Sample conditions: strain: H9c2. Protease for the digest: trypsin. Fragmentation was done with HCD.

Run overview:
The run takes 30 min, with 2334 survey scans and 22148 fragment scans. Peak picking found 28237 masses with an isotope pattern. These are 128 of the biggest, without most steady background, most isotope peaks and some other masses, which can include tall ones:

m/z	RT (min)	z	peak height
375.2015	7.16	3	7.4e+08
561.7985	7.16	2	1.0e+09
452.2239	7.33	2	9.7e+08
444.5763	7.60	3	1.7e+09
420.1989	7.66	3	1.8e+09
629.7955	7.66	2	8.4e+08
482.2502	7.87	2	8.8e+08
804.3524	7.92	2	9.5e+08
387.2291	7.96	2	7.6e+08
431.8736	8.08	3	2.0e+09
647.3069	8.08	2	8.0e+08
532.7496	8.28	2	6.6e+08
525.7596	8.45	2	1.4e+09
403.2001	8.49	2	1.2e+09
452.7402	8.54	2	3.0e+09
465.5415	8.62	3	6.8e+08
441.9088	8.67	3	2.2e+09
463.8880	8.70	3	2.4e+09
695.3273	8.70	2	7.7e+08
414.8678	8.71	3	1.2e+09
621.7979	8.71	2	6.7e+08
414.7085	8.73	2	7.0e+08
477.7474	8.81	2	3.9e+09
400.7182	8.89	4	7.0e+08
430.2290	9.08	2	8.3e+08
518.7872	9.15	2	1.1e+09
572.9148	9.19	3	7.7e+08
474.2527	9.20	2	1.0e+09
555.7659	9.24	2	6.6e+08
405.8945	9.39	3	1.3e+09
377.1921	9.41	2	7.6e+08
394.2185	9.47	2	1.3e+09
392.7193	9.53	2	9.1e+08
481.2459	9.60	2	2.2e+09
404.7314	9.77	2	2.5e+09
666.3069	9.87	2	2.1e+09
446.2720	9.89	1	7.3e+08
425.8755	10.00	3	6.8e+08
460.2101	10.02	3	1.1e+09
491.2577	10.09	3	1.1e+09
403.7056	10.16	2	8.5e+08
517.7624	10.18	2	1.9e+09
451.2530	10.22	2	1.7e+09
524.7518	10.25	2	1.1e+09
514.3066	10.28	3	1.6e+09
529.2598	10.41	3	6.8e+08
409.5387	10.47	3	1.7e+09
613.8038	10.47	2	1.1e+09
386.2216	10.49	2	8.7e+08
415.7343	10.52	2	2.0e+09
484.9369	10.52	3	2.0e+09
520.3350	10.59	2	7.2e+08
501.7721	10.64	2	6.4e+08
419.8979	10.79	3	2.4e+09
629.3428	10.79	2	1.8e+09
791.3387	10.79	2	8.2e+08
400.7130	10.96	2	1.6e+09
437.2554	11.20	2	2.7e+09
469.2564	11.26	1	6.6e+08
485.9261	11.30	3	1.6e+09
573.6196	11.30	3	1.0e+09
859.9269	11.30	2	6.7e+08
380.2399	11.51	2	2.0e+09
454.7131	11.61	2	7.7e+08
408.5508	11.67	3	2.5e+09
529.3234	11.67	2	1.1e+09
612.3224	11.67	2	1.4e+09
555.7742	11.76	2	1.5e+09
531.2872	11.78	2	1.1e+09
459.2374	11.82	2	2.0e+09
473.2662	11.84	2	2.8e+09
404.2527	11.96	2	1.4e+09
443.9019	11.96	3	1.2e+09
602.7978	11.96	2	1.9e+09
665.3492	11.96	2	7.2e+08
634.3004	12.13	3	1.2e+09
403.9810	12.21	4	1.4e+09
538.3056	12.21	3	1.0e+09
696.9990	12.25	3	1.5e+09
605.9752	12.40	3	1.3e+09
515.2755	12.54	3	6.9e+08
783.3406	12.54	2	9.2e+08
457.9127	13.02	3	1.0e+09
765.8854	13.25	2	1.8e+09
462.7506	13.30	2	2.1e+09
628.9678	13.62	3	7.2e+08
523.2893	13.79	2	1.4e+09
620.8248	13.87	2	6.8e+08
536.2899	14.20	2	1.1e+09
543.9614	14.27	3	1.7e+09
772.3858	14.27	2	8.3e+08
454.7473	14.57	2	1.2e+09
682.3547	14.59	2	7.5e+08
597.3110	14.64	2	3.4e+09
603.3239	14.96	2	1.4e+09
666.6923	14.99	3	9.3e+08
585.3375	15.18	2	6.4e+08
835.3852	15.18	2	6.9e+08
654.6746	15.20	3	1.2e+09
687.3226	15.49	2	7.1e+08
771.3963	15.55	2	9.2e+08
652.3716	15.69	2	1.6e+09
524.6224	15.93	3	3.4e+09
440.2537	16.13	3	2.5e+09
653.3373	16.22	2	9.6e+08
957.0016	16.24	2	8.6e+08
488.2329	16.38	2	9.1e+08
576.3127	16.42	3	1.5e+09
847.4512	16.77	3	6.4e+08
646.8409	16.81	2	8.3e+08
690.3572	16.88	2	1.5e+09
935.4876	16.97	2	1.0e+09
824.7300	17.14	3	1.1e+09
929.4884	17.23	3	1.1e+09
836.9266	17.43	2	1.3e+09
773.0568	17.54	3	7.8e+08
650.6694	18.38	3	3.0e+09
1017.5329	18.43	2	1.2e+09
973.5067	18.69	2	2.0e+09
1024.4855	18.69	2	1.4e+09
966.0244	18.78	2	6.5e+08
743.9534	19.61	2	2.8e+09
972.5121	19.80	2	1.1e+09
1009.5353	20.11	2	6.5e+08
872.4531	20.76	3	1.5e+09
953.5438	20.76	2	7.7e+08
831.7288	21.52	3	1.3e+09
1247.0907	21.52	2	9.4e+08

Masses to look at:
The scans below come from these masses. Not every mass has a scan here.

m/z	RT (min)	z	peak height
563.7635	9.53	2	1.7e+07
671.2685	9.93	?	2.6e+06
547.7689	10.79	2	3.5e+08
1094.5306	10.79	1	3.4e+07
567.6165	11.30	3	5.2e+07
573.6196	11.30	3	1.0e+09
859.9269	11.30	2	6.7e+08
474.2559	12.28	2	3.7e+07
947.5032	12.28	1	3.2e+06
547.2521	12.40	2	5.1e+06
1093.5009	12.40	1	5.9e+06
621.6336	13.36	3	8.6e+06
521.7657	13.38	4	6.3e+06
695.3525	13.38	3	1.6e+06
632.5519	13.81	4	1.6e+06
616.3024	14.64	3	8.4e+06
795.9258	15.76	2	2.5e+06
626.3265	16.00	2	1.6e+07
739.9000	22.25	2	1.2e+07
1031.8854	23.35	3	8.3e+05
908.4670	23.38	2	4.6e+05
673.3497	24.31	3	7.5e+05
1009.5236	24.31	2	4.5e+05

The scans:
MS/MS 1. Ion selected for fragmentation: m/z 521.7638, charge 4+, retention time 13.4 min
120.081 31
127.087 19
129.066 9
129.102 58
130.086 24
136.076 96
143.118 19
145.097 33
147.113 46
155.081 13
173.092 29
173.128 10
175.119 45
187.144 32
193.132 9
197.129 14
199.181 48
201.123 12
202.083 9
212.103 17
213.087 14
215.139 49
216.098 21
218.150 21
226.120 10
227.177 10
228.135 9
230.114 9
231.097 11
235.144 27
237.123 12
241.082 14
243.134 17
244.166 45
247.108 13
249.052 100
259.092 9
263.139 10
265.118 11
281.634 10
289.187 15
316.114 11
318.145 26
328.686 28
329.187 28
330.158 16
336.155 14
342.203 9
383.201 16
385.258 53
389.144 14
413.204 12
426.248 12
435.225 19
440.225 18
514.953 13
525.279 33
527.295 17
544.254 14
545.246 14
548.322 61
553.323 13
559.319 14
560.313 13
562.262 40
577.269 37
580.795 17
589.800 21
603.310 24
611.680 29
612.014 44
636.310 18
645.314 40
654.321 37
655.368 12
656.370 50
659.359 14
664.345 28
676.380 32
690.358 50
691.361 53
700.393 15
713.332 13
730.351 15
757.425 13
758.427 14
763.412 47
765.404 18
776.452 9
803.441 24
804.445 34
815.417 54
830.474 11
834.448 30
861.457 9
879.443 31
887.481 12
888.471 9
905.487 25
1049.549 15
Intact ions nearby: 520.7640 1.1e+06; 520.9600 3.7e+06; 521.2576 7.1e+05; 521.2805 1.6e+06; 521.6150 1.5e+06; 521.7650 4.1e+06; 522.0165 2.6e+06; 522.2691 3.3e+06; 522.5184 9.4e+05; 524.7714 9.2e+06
Identified fragments: Imm-Y = 136.076, y1-H2O = 129.102, y1 = 147.113, y12-H2O(2+) = 645.314, y12(2+) = 654.321, y3(2+) = 145.097, y10(2+) = 525.279, y8 = 879.443, b2 = 173.092, b3-H2O = 318.145, y1-NH3 = 130.086, y2 = 218.150, y11(2+) = 589.800, b4 = 435.225, y8(2+) = 440.225, y7 = 765.404, y11-H2O(2+) = 580.795, y5 = 527.295, y7(2+) = 383.201, y3 = 289.187, y10 = 1049.549, b3 = 336.155, b2-H2O = 155.081, y2-NH3 = 201.123, y4 = 426.248, internal-EEG = 316.114
Assignment: ATYVQTIEEGINTHTHAAK
Assignment confidence: strong
Competing matches: ATYIQTVEEGINTHTHAAK (very weak)
Another sequence also explains some of the peaks.
Apparently also in the isolation window: QYNVGPAASQYPLR, 3+, precursor 521.93. Ions: y1 = 175.119, y3 = 385.258, y4 = 548.322, b5 = 562.262, y5 = 676.380, b7 = 730.351, y6 = 763.412, y7 = 834.448, y8 = 905.487

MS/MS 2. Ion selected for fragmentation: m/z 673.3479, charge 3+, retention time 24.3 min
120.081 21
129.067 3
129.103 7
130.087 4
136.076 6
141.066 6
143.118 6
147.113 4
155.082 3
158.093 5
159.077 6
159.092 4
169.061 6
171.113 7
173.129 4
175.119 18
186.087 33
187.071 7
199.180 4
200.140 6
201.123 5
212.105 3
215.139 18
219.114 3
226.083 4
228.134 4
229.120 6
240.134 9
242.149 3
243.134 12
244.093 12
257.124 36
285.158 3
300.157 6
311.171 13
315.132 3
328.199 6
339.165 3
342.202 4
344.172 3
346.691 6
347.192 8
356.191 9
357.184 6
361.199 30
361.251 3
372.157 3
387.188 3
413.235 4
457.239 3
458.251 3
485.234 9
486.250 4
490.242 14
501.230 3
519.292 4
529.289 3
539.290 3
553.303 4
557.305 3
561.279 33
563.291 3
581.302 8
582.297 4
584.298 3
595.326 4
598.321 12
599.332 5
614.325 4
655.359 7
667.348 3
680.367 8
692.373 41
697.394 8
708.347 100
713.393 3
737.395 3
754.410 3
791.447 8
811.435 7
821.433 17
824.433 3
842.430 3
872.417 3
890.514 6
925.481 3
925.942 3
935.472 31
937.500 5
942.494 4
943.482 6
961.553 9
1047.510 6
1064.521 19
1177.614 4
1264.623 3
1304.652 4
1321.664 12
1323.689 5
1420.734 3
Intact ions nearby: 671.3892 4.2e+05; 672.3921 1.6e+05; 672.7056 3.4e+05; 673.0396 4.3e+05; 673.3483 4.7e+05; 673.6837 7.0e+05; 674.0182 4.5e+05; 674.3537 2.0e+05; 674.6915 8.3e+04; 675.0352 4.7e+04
Identified fragments: y5 = 708.347, b3 = 257.124, y4 = 561.279, b2 = 186.087, y7 = 935.472, y2 = 361.199, Imm-F = 120.081, y8 = 1064.521, y1 = 175.119, internal-EL-CO = 215.139, y6 = 821.433, y3 = 490.242, b6 = 598.321, internal-EN = 244.093, internal-EL = 243.134, y11 = 1321.664, b4 = 356.191, b5 = 485.234, b7 = 697.394, b7-NH3 = 680.367, internal-AV = 171.113, b2-NH3 = 169.061, internal-AVE = 300.157, a4 = 328.199, internal-VE = 229.120, internal-NI-CO = 200.140, internal-AV-CO = 143.118, a2 = 158.093, b10-NH3 = 937.500, internal-SL = 201.123, internal-SL-CO = 173.129, internal-EN-H2O = 226.083, Imm-W = 159.092, y9 = 1177.614, internal-VEL = 342.202, internal-NI = 228.134, internal-FA = 219.114, y2-NH3 = 344.172, b4-NH3 = 339.165, y10 = 1264.623, y12 = 1420.734, precursor-H2O(3+) = 667.348, a5 = 457.239, internal-NAV = 285.158, b8 = 754.410, internal-GSLE = 387.188
Assignment: ANAVELVGSLENIFAEWR
Assignment confidence: very strong
Competing matches: none found

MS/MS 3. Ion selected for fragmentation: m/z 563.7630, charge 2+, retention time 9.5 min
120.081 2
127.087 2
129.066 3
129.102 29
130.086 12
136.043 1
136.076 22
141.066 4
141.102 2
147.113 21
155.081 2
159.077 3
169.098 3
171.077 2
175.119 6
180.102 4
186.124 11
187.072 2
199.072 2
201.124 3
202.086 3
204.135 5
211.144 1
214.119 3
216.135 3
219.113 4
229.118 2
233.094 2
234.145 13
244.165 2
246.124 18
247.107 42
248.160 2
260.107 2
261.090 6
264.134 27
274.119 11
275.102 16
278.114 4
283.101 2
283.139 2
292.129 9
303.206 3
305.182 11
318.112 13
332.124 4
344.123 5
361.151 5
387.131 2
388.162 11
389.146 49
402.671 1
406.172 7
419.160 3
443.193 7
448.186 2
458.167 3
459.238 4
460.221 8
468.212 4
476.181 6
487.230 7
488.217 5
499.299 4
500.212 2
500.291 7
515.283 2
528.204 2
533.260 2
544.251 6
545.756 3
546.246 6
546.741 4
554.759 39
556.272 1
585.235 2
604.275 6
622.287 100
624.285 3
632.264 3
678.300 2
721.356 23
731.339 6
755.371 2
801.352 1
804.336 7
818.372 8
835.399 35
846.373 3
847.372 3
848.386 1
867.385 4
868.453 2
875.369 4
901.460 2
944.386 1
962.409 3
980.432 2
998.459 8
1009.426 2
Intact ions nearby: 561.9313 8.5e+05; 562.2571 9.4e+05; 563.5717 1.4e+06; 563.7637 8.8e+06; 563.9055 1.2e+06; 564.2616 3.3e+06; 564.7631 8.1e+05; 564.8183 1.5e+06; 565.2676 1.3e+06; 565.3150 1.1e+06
Identified fragments: y6 = 622.287, b3-NH3 = 389.146, precursor-H2O(2+) = 554.759, y8 = 835.399, y1-H2O = 129.102, a2 = 264.134, y7 = 721.356, Imm-Y = 136.076, y1 = 147.113, b2-NH3 = 275.102, y2 = 234.145, internal-GPM(+31.99) = 318.112, y1-NH3 = 130.086, b2-H2O = 274.119, y3 = 305.182, b3-H2O = 388.162, internal-NV-CO = 186.124, b2 = 292.129, y8-NH3 = 818.372, y9 = 998.459, b3 = 406.172, b4-H2O = 487.230, b7-H2O = 804.336, b5-H2O = 544.251, internal-PM(+31.99) = 261.090, y6-H2O = 604.275, b4-NH3 = 488.217, internal-AS-H2O = 141.066, b8-H2O = 875.369, internal-YN = 278.114, y4 = 468.212, internal-AS = 159.077, y2-H2O = 216.135, internal-PM(+31.99)AS = 419.160, internal-NV = 214.119, b9-H2O = 962.409, internal-GP-CO = 127.087, internal-PM(+31.99)-CO = 233.094, internal-GP = 155.081, y5(2+) = 283.139
Assignment: QYNVGPM(+31.99)ASK
Assignment confidence: strong
Competing matches: none found

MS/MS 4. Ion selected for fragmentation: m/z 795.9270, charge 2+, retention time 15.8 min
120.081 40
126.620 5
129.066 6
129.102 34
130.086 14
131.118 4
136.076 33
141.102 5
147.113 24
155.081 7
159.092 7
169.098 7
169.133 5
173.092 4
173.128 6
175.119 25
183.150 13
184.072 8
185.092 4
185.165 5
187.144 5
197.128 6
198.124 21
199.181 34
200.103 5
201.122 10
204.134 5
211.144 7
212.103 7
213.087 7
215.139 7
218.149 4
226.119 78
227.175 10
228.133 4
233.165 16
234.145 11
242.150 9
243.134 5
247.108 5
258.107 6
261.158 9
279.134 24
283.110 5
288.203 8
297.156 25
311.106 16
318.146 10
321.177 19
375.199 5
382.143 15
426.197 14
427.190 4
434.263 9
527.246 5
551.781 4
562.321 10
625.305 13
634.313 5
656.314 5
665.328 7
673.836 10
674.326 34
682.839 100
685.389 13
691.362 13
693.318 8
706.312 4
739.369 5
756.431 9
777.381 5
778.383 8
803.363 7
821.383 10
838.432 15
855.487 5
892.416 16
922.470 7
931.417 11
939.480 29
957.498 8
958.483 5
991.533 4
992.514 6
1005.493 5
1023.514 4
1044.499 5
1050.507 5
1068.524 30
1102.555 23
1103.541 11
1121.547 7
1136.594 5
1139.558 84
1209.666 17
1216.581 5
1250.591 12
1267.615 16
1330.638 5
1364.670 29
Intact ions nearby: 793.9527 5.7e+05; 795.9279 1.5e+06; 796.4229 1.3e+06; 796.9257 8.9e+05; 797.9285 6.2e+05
Identified fragments: y12(2+) = 682.839, y10 = 1139.558, internal-PQ = 226.119, Imm-F = 120.081, a2 = 199.181, y1-H2O = 129.102, y9 = 1068.524, y8 = 939.480, y12 = 1364.670, internal-PQA = 297.156, y1 = 147.113, internal-PQ-CO = 198.124, y3 = 321.177, y11 = 1267.615, y7 = 838.432, internal-PQAE = 426.197, y1-NH3 = 130.086, y6 = 691.362, internal-LP-CO = 183.150, y11-H2O(2+) = 625.305, y11-NH3 = 1250.591, y2 = 234.145, b2 = 227.175, internal-LS = 201.122, y5 = 562.321, y12-H2O(2+) = 673.836, internal-QL = 242.150, y4 = 434.263, internal-LP = 211.144, y10-H2O = 1121.547, internal-LS-CO = 173.128, internal-EQ = 258.107, y11(2+) = 634.313, internal-QA = 200.103, internal-PQAET = 527.246, y9-H2O = 1050.507
Assignment: LLPQAETFEQLSSK
Assignment confidence: very strong
Competing matches: none found

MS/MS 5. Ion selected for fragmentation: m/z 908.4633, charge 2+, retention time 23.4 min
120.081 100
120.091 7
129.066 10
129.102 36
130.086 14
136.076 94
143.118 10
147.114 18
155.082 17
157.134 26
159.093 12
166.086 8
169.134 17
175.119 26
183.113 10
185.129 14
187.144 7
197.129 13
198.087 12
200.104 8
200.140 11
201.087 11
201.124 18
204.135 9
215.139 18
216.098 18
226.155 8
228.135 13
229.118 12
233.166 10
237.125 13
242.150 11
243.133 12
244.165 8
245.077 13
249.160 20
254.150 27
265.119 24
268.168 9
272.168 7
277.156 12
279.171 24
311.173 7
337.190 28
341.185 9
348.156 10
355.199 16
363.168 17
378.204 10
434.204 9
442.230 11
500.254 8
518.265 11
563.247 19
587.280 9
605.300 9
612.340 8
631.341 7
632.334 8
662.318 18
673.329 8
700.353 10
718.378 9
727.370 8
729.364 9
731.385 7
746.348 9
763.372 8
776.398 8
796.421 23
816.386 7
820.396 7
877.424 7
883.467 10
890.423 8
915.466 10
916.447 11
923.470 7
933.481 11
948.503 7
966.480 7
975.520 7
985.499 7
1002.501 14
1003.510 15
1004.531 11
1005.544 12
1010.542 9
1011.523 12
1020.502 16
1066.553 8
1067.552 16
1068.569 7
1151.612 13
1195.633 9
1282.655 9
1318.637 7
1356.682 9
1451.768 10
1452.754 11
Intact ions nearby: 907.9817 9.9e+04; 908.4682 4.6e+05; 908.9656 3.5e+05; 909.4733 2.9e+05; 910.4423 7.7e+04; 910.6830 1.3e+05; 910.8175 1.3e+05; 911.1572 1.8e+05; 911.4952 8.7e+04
Identified fragments: Imm-F = 120.081, Imm-Y = 136.076, internal-PGV = 254.150, y2 = 279.171, y7 = 796.421, b5 = 563.247, b2 = 216.098, b6 = 662.318, b3 = 363.168, b10 = 1020.502, internal-GLSP = 355.199, b10-H2O isotope = 1003.510, b10-H2O = 1002.501, b2-H2O = 198.087, b9 = 933.481, y3 = 442.230, internal-PGVTY = 518.265, b9-NH3 = 916.447, internal-FAE = 348.156, internal-TYL = 378.204, y8 = 883.467, b9-H2O = 915.466, b4 = 434.204, b14-H2O = 1356.682, internal-SPGV = 341.185, b7-NH3 = 746.348, y1 = 166.086, b7 = 763.372, b8 = 820.396
Assignment: NTFAEVTGLSPGVTYLF
Assignment confidence: very strong
Competing matches: none found

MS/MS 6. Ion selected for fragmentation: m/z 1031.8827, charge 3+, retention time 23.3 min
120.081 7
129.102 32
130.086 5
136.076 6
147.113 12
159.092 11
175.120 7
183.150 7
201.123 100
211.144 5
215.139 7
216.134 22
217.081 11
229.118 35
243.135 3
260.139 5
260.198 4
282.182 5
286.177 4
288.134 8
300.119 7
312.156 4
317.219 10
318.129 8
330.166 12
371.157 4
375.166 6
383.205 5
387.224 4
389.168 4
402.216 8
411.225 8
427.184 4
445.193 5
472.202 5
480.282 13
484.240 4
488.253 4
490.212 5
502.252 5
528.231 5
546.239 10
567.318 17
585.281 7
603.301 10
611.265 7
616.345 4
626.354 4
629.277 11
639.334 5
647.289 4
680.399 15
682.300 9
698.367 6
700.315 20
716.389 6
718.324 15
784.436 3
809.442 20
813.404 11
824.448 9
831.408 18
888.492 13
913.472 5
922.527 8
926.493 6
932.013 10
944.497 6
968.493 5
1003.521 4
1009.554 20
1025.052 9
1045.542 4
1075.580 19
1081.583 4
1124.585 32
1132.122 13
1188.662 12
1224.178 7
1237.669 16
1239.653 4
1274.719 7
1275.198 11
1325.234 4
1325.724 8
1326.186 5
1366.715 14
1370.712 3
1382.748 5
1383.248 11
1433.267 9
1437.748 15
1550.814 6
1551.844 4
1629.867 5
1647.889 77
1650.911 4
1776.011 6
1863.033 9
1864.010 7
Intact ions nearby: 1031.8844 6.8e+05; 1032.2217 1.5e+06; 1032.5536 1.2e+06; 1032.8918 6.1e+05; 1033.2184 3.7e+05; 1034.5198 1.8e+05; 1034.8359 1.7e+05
Identified fragments: a2 = 201.123, y15 = 1647.889, b2 = 229.118, y10 = 1124.585, y1-H2O = 129.102, internal-SK = 216.134, y7 = 809.442, y9 = 1009.554, b7-H2O = 700.315, y19(2+) = 1075.580, b8 = 831.408, y5 = 567.318, y11 = 1237.669, y13 = 1437.748, b7 = 718.324, y6 = 680.399, y12 = 1366.715, y20(2+) = 1132.122, y4 = 480.282, y16(2+) = 888.492, y21(2+) = 1188.662, b3 = 330.166, y1 = 147.113, Imm-W = 159.092, b8-H2O = 813.404, y25(2+) isotope = 1383.248, b6-H2O = 629.277, internal-TD = 217.081, y17(2+) = 932.013, b5 = 546.239, y3 = 317.219, y26(2+) = 1433.267, y15(2+) = 824.448, y17 = 1863.033, y18(2+) = 1025.052, y8 = 922.527, internal-PLAE = 411.225, internal-TDT = 318.129, y24(2+) isotope = 1325.724, internal-TW = 288.134, internal-WSK = 402.216, y22(2+) = 1224.178, internal-TDT-H2O = 300.119, y23(2+) = 1274.719, internal-PL-CO = 183.150, internal-IT = 215.139, Imm-Y = 136.076, b9 = 944.497, b9-H2O = 926.493, internal-TWS = 375.166, y14 = 1550.814, b4 = 445.193, y1-NH3 = 130.086, internal-PLA = 282.182, y25(2+) = 1382.748, internal-PLAEID = 639.334, y15-H2O = 1629.867, internal-TW-CO = 260.139, internal-PL = 211.144, b5-H2O = 528.231, internal-TTAL = 387.224, y24(2+) = 1325.234, b6 = 647.289, y2 = 260.198, internal-ITWS = 488.253, b4-H2O = 427.184, internal-TAL = 286.177, internal-DTTA = 389.168, b3-H2O = 312.156, b10 = 1045.542, internal-EI = 243.135
Assignment: DITDTTALITWSKPLAEIDSIELSYGIK
Assignment confidence: very strong
Competing matches: none found

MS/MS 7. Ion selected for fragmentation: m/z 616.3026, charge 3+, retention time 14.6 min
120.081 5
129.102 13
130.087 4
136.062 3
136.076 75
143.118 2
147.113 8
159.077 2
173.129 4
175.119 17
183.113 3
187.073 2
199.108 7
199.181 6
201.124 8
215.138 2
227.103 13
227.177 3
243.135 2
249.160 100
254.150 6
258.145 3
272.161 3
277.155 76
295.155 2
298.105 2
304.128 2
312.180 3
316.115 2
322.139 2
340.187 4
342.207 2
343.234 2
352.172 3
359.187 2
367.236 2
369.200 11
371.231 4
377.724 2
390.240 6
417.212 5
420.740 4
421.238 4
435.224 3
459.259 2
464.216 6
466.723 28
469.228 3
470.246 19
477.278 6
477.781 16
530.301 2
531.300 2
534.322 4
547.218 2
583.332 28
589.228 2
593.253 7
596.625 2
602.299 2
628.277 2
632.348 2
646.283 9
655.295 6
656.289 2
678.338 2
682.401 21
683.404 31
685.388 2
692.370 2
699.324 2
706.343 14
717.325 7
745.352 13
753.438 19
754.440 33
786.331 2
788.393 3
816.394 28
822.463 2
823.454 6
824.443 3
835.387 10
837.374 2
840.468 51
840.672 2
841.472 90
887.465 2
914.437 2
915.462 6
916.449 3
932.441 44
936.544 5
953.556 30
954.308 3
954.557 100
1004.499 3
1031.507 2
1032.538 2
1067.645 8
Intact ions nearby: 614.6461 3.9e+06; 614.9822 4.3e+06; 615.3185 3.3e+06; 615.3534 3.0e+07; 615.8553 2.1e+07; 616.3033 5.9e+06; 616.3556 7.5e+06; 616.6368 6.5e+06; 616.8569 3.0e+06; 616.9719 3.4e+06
Identified fragments: y8 = 932.441, b8 = 816.394, y8(2+) = 466.723, y6 = 706.343, y1-H2O = 129.102, b7 = 745.352, y7 = 835.387, b6 = 646.283, y1 = 147.113, y5 = 593.253, y4 = 464.216, b9 = 915.462, y1-NH3 = 130.087, a8 = 788.393, a9 = 887.465, b6-H2O = 628.277, y9 = 1031.507, y8-H2O = 914.437
Assignment: VKGDMDVAVPEIEGEMK
Assignment confidence: very strong
Competing matches: none found
Apparently also in the isolation window: YLLSAVLTGHR, 2+, precursor 615.35. Ions: y1 = 175.119, b2 = 277.155, y2 = 312.180, y3 = 369.200, b3 = 390.240, y4 = 470.246, y5 = 583.332, y6 = 682.401, y7 = 753.438, y8 = 840.468, y9 = 953.556

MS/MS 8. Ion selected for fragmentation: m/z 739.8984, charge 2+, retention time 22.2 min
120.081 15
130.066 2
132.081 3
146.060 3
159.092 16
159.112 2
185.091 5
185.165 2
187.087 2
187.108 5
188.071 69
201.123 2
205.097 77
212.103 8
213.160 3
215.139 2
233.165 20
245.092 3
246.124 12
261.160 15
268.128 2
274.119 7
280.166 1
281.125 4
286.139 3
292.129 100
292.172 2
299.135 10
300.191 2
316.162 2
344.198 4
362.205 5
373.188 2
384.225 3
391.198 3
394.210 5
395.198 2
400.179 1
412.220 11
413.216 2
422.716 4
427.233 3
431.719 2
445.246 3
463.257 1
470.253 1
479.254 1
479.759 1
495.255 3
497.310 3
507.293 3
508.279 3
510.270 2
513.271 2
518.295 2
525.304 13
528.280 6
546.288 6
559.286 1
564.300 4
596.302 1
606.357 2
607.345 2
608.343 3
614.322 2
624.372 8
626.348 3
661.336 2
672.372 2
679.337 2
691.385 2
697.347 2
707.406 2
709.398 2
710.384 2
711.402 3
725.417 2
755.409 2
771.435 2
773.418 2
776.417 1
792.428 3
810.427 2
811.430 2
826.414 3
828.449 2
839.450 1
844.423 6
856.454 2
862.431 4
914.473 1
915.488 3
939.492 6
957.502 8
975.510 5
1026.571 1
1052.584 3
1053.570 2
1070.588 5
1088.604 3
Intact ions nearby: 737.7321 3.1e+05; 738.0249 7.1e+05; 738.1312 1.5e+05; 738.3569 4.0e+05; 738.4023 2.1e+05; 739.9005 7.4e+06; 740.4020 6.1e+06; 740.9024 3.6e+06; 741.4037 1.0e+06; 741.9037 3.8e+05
Identified fragments: y2 = 292.129, y1 = 205.097, a2 = 233.165, Imm-W = 159.092, Imm-F = 120.081, b2 = 261.160, internal-PNSLL = 525.304, internal-PNSL = 412.220, internal-PNS = 299.135, internal-PNSLLV = 624.372, b9-H2O = 957.502, internal-PN = 212.103, y2-H2O = 274.119, b8-H2O = 844.423, b5-H2O = 546.288, b9 = 975.510, b3 = 362.205, internal-VS = 187.108, b10-H2O = 1070.588, b8 = 862.431, b3-H2O = 344.198, b5 = 564.300, internal-PNS-H2O = 281.125, b4-H2O = 445.246, y3 = 391.198, b10 = 1088.604, internal-LV = 213.160, y8 = 915.488, internal-LT = 215.139, internal-VS-CO = 159.112, internal-LV-CO = 185.165, y3-H2O = 373.188, internal-SL = 201.123, y1-H2O = 187.087, internal-LVS = 300.191, b4 = 463.257
Assignment: FLTTTPNSLLVSW
Assignment confidence: very strong
Competing matches: none found

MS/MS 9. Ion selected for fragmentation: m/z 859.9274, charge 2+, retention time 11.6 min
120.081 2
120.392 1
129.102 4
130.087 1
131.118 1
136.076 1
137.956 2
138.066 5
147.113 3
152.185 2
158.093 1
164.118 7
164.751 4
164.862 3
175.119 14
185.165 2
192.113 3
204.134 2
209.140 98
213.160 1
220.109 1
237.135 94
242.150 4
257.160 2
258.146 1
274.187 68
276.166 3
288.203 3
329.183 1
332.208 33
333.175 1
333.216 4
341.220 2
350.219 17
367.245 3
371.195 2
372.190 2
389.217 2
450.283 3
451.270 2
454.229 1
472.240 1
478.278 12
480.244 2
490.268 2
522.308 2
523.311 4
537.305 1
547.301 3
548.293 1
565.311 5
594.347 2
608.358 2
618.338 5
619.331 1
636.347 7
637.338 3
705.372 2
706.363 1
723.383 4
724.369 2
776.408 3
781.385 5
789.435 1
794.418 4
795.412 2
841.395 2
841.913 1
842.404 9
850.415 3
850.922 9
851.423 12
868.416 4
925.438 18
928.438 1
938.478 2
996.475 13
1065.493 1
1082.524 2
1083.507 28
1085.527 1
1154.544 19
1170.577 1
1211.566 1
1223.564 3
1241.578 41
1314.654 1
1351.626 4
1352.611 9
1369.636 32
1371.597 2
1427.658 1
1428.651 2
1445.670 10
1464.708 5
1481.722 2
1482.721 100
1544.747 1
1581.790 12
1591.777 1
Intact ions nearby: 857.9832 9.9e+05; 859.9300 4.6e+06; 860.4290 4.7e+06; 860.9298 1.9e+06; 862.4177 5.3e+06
Identified fragments: y15 = 1482.721, a2 = 209.140, b2 = 237.135, y2 = 274.187, y13 = 1241.578, b3-H2O = 332.208, y14 = 1369.636, y11 = 1083.507, y12 = 1154.544, y9 = 925.438, b3 = 350.219, y1 = 175.119, y10 = 996.475, y16 = 1581.790, b4 = 478.278, precursor-H2O(2+) isotope = 851.423, b15 = 1445.670, y14-NH3 = 1352.611, precursor-H2O(2+) = 850.922, b6 = 636.347, b5 = 565.311, y7 = 781.385, y15-H2O = 1464.708, b6-H2O = 618.338, b8 = 794.418, internal-LQ = 242.150, y14-H2O = 1351.626, y8 = 868.416, b7 = 723.383, b8-H2O = 776.408, y13-H2O = 1223.564, b5-H2O = 547.301, y5 = 637.338, a4 = 450.283, y3 = 389.217, b7-H2O = 705.372, y6 = 724.369, Imm-F = 120.081, y3-NH3 = 372.190, b10 = 938.478, internal-VLQ = 341.220, internal-VL-CO = 185.165, y4 = 490.268, b12 = 1082.524, y2-NH3 = 257.160, b15-NH3 = 1428.651, b15-H2O = 1427.658, internal-VL = 213.160, b12-NH3 = 1065.493, internal-LQS = 329.183, y1-NH3 = 158.093, b16 = 1544.747
Assignment: HVLQSASAGSGSFTDVR
Assignment confidence: very strong
Competing matches: none found

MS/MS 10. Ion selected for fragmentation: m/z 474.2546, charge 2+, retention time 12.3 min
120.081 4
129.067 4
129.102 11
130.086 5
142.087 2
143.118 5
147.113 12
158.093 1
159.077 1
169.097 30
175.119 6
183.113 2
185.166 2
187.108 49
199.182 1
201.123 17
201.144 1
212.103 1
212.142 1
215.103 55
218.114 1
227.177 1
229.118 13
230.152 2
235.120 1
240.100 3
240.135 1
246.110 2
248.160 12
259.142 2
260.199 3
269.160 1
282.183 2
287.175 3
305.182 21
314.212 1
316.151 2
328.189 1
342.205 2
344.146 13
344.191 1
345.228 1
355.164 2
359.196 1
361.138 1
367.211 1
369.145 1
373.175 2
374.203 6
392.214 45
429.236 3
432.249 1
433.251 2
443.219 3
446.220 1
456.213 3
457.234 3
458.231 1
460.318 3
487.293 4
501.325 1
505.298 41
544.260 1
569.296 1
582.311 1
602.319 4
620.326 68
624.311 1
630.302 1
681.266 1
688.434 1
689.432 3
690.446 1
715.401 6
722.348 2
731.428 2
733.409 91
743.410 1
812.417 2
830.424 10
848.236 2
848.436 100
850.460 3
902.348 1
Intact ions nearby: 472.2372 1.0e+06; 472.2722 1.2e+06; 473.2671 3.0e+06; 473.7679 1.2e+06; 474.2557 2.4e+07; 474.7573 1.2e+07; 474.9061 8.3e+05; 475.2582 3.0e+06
Identified fragments: y8 = 848.436, y7 = 733.409, y6 = 620.326, b2 = 215.103, a2 = 187.108, y4 = 392.214, y5 = 505.298, y3 = 305.182, internal-IS = 201.123, internal-DI = 229.118, internal-DID = 344.146, y2 = 248.160, y1 = 147.113, y1-H2O = 129.102, y8-H2O = 830.424, y4-H2O = 374.203, y7-H2O = 715.401, y1-NH3 = 130.086, y6-H2O = 602.319, y5-H2O = 487.293, b4 = 443.219, internal-IDIS = 429.236, y3-H2O = 287.175, y2-H2O = 230.152, internal-DIS = 316.151, internal-SGT = 246.110, internal-DISG = 373.175, internal-IS-H2O = 183.113, internal-IDI = 342.205, b3 = 328.189, y7(2+) = 367.211, internal-GT = 159.077
Assignment: VDIDISGTK
Assignment confidence: very strong
Competing matches: none found

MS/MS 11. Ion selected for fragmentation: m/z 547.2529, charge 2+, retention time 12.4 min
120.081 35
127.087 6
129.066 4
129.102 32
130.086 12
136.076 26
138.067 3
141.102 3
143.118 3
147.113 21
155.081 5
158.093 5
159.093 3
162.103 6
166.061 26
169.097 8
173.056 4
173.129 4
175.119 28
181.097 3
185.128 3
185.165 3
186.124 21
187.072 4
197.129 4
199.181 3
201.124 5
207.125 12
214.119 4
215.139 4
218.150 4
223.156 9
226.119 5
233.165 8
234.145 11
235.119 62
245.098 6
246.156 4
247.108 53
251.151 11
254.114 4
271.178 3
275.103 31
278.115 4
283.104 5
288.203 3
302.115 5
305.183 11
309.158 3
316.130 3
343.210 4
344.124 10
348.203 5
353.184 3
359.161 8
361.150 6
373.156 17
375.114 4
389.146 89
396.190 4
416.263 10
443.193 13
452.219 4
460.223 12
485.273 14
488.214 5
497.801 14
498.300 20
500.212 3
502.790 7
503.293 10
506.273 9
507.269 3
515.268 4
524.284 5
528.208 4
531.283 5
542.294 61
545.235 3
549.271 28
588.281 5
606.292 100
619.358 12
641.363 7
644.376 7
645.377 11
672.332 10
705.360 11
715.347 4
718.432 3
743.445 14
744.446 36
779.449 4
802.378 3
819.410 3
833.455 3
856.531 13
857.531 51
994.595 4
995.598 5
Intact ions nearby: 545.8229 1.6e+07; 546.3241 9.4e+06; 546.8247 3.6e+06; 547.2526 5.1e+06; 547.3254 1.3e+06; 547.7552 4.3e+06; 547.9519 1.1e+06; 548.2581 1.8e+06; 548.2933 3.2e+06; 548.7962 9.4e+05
Relative to scan 3, this peptide measures about 33.02 Da lighter. Recurring here: scan 3's y1, y2 and y3.
Identified fragments: y6 = 606.292, b3 = 389.146, y6-CH4SO = 542.294, a2 = 247.108, y1-H2O = 129.102, b2 = 275.103, y5 = 549.271, Imm-Y = 136.076, y1 = 147.113, internal-GPM(+15.99)A = 373.156, y5-CH4SO = 485.273, y1-NH3 = 130.086, a4 = 460.223, y3 = 305.183, y7 = 705.360, y2 = 234.145, y7-CH4SO = 641.363, a3 = 361.150, b4 = 488.214, internal-GPM(+15.99) = 302.115, y6-H2O = 588.281, y4 = 452.219, b5-NH3 = 528.208, y8-NH3 = 802.378, y8 = 819.410, b5 = 545.235, y7(2+) = 353.184
Assignment: (-17.03)-QYNVGPM(+15.99)ASK
Assignment confidence: very strong
Competing matches: none found

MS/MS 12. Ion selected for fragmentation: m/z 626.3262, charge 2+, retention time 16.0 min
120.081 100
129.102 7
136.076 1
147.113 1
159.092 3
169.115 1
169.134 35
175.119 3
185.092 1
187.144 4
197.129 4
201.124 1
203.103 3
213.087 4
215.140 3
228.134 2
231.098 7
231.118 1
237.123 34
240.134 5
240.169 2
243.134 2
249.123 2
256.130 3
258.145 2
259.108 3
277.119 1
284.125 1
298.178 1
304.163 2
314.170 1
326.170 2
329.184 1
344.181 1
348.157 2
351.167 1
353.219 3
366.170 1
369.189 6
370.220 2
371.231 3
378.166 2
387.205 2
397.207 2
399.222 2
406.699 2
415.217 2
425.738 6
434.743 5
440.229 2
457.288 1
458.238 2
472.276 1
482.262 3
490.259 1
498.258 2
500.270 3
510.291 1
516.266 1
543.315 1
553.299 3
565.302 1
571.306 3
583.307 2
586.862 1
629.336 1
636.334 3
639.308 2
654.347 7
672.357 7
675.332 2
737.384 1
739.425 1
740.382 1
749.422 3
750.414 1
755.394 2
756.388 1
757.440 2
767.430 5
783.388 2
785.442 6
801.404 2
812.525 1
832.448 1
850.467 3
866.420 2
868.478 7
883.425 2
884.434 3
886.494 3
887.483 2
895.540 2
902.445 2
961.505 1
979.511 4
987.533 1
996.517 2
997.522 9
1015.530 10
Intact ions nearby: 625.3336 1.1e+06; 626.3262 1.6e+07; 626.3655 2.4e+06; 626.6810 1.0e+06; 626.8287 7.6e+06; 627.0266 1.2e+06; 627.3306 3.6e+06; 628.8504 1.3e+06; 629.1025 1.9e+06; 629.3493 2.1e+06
Identified fragments: Imm-F = 120.081, y2 = 237.123, b9 = 1015.530, b9-H2O = 997.522, b6-H2O = 654.347, b8-H2O = 868.478, internal-TE = 231.098, b6 = 672.357, b7 = 785.442, b7-H2O = 767.430, b2-H2O = 240.134, b8-H2O(2+) = 434.743, internal-TE-H2O = 213.087, internal-TI-CO = 187.144, internal-TI-H2O = 197.129, b5 = 571.306, internal-EF-H2O = 259.108, internal-TI = 215.140, b3 = 371.231, b4 = 500.270, b8 = 886.494, b4-H2O = 482.262, b5-H2O = 553.299, b3-H2O = 353.219, internal-TE-CO = 203.103, internal-LEAT = 415.217, y3-H2O = 348.157, b2 = 258.145, internal-EF-CO = 249.123, internal-TEF = 378.166, internal-LE = 243.134, internal-ITE-H2O = 326.170, a7 = 757.440, internal-EF = 277.119, internal-LEA = 314.170, y3 = 366.170, internal-ITE = 344.181, a9 = 987.533, a5 = 543.315, a4 = 472.276
Assignment: EKLEATITEFA
Assignment confidence: very strong
Competing matches: none found

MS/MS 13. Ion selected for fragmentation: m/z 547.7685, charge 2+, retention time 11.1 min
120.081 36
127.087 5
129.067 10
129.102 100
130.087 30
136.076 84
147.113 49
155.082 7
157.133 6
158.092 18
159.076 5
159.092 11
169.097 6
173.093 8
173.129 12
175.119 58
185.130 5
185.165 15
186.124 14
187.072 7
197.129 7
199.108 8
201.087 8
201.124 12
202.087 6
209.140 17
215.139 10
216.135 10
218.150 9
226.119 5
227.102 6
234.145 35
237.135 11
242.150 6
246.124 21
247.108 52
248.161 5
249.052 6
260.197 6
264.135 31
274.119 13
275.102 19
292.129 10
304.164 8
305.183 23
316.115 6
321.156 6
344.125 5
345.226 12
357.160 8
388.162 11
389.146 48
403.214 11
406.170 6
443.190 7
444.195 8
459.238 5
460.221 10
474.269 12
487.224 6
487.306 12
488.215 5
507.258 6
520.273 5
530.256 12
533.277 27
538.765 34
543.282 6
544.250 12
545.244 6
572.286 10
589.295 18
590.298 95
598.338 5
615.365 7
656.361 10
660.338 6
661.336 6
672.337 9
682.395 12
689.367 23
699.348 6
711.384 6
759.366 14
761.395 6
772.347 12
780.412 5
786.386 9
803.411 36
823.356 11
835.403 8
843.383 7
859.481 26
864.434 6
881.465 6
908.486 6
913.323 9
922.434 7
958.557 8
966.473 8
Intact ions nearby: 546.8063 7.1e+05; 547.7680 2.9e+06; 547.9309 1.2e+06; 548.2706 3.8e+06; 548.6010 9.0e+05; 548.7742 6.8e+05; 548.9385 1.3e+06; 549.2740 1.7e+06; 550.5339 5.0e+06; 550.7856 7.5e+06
Relative to scan 3, this peptide measures about 31.99 Da lighter. The peaks in common include scan 3's b2, b3, y1, y2 and y3. Shifted by that mass: that scan's y6 to 590.298, y7 to 689.367, y8 to 803.411, y9 to 966.473.
Identified fragments: y1-H2O = 129.102, y6 = 590.298, Imm-Y = 136.076, y1 = 147.113, b3-NH3 = 389.146, y8 = 803.411, y2 = 234.145, precursor-H2O(2+) = 538.765, a2 = 264.135, y1-NH3 = 130.087, y5 = 533.277, y3 = 305.183, y7 = 689.367, b2-NH3 = 275.102, b2-H2O = 274.119, b5-H2O = 544.250, b7-H2O = 772.347, b3-H2O = 388.162, y2-H2O = 216.135, b2 = 292.129, y6-H2O = 572.286, y7-NH3 = 672.337, y8-NH3 = 786.386, y9 = 966.473, internal-GPMA = 357.160, internal-GP = 155.082, b8-H2O = 843.383, b3 = 406.170, b4-NH3 = 488.215, internal-AS = 159.076, internal-GP-CO = 127.087
Assignment: QYNVGPMASK
Assignment confidence: very strong
Competing matches: none found

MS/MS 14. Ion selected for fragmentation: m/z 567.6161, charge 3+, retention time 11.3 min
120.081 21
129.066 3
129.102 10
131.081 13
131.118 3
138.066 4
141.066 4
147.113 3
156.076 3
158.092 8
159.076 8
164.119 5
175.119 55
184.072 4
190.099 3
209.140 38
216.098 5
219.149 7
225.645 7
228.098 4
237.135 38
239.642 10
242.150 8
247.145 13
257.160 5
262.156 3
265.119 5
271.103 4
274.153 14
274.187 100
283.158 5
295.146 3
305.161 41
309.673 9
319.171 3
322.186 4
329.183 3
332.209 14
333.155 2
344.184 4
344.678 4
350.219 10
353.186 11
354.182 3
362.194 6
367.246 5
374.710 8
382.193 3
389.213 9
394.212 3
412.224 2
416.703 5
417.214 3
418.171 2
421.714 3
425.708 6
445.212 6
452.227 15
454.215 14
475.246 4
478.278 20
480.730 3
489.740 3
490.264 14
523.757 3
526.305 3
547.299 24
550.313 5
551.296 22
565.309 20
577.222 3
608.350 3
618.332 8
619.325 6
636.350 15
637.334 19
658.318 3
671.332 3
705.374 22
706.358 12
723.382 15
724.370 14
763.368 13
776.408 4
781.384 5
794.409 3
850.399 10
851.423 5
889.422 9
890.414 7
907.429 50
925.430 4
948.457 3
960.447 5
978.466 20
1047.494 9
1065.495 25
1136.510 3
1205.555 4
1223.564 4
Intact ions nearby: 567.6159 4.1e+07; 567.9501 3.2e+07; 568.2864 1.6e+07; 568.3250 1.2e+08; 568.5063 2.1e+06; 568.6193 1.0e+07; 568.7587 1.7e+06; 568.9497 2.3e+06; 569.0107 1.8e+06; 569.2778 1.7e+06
Identified fragments: none
Assignment: no peptide assigned

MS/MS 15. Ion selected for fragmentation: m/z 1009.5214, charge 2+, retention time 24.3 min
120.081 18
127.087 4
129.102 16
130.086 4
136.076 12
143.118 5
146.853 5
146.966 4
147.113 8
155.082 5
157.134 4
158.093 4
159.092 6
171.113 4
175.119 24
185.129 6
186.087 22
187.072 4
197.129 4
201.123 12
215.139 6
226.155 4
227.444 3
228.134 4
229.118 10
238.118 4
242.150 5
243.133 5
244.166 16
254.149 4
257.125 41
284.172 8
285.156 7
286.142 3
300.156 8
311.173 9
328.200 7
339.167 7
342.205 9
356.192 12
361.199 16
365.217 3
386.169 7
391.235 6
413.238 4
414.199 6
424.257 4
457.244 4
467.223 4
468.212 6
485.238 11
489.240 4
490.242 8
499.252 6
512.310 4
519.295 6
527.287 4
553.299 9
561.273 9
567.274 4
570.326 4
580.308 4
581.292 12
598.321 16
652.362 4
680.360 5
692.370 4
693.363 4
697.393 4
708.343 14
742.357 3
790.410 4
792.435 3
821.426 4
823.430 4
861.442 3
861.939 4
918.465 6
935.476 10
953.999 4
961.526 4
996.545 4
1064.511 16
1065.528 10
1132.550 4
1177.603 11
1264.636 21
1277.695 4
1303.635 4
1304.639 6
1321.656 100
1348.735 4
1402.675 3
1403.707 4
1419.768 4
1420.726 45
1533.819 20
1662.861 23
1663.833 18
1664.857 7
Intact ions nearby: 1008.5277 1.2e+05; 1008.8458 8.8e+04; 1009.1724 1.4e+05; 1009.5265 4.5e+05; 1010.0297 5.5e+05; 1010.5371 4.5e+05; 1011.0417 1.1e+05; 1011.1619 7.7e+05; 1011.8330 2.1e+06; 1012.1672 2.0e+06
Same neutral mass as scan 2, at another charge and at about the same time. Recurring here: that scan's y5, y6, y7, y8, y9, y10, y11 and y12.
Identified fragments: y11 = 1321.656, y12 = 1420.726, b3 = 257.125, y1 = 175.119, y14 = 1662.861, b2 = 186.087, y10 = 1264.636, y13 = 1533.819, Imm-F = 120.081, y2 = 361.199, y8 = 1064.511, b6 = 598.321, y5 = 708.343, b6-NH3 = 581.292, b4 = 356.192, internal-SL = 201.123, b5 = 485.238, y9 = 1177.603, y7 = 935.476, internal-VE = 229.118, y4 = 561.273, internal-VEL = 342.205, internal-AVE = 300.156, y3 = 490.242, internal-NAV = 285.156, a4 = 328.200, b4-NH3 = 339.167, b5-NH3 = 468.212, Imm-W = 159.092, internal-NAVE = 414.199, y11-NH3 = 1304.639, internal-EL-CO = 215.139, internal-EL = 243.133, b7-NH3 = 680.360, internal-AV-CO = 143.118, a5 = 457.244, internal-NI = 228.134, a2 = 158.093, internal-AVEL = 413.238, a6 = 570.326, internal-AV = 171.113, b7 = 697.393, y11-H2O = 1303.635, b9-H2O = 823.430, b6-H2O = 580.308, y6 = 821.426, y12-NH3 = 1403.707, b5-H2O = 467.223
Assignment: ANAVELVGSLENIFAEWR
Assignment confidence: very strong
Competing matches: none found

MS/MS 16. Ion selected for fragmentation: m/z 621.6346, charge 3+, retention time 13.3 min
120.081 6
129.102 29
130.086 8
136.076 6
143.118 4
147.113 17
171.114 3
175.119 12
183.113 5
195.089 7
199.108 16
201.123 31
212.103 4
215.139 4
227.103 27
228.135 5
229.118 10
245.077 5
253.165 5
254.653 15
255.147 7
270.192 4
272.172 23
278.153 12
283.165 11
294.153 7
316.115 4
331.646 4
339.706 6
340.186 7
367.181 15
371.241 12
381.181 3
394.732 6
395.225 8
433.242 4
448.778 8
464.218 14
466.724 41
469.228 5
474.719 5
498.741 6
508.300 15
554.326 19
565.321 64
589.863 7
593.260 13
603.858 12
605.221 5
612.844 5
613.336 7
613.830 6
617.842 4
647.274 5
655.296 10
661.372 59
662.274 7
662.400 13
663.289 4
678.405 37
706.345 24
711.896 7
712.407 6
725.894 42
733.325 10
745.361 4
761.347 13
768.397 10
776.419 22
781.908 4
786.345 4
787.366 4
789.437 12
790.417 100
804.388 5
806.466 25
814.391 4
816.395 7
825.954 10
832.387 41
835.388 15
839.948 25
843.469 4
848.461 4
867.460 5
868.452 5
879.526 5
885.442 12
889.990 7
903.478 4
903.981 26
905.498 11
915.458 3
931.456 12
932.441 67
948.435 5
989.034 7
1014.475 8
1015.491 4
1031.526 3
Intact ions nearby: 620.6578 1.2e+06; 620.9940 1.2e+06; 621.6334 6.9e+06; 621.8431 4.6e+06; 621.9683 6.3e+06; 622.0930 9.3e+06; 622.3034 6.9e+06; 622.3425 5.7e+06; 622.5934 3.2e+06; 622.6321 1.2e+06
Relative to scan 7, this peptide measures about 16.00 Da heavier. The peaks in common include that scan's y1, y4, y5, y6, y7, y8 and y8(2+). Moved by the same mass: scan 7's b7 to 761.347, b8 to 832.387, b9 to 931.456.
Identified fragments: y8 = 932.441, y8(2+) = 466.724, b8 = 832.387, y1-H2O = 129.102, y6 = 706.345, y1 = 147.113, y7 = 835.388, y4 = 464.218, b7 = 761.347, y5 = 593.260, b9 = 931.456, y2 = 278.153, internal-PEIEGE = 655.296, y1-NH3 = 130.086, y9-NH3 = 1014.475, internal-PEI = 340.186, b9-CH4SO = 867.460, internal-PEIE = 469.228, a8 = 804.388, b6(2+) = 331.646, internal-EGE = 316.115, b7(2+) = 381.181
Assignment: VKGDM(+15.99)DVAVPEIEGEMK
Assignment confidence: very strong
Competing matches: none found
Apparently also in the isolation window: LRPRPYLPNVDEEVQIGHVPR, 4+, precursor 621.84. Ions: y1 = 175.119, b2 = 270.192, y2 = 272.172, y3 = 371.241, y4 = 508.300, y5 = 565.321, y6 = 678.405, y7 = 806.466

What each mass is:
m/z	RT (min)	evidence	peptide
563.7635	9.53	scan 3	QYNVGPM(+31.99)ASK
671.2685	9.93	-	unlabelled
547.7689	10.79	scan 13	QYNVGPMASK
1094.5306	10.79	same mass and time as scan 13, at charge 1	QYNVGPMASK
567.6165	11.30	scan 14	unlabelled
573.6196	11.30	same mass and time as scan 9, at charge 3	HVLQSASAGSGSFTDVR
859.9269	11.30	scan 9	HVLQSASAGSGSFTDVR
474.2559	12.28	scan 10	VDIDISGTK
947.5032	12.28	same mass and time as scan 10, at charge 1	VDIDISGTK
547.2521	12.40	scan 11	(-17.03)-QYNVGPM(+15.99)ASK
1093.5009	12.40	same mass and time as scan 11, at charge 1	(-17.03)-QYNVGPM(+15.99)ASK
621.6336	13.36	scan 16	VKGDM(+15.99)DVAVPEIEGEMK
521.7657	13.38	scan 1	ATYVQTIEEGINTHTHAAK
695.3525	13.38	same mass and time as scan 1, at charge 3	ATYVQTIEEGINTHTHAAK
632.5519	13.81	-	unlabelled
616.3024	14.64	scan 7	VKGDMDVAVPEIEGEMK
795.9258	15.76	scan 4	LLPQAETFEQLSSK
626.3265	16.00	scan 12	EKLEATITEFA
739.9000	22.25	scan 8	FLTTTPNSLLVSW
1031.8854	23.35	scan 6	DITDTTALITWSKPLAEIDSIELSYGIK
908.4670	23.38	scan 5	NTFAEVTGLSPGVTYLF
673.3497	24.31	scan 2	ANAVELVGSLENIFAEWR
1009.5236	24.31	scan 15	ANAVELVGSLENIFAEWR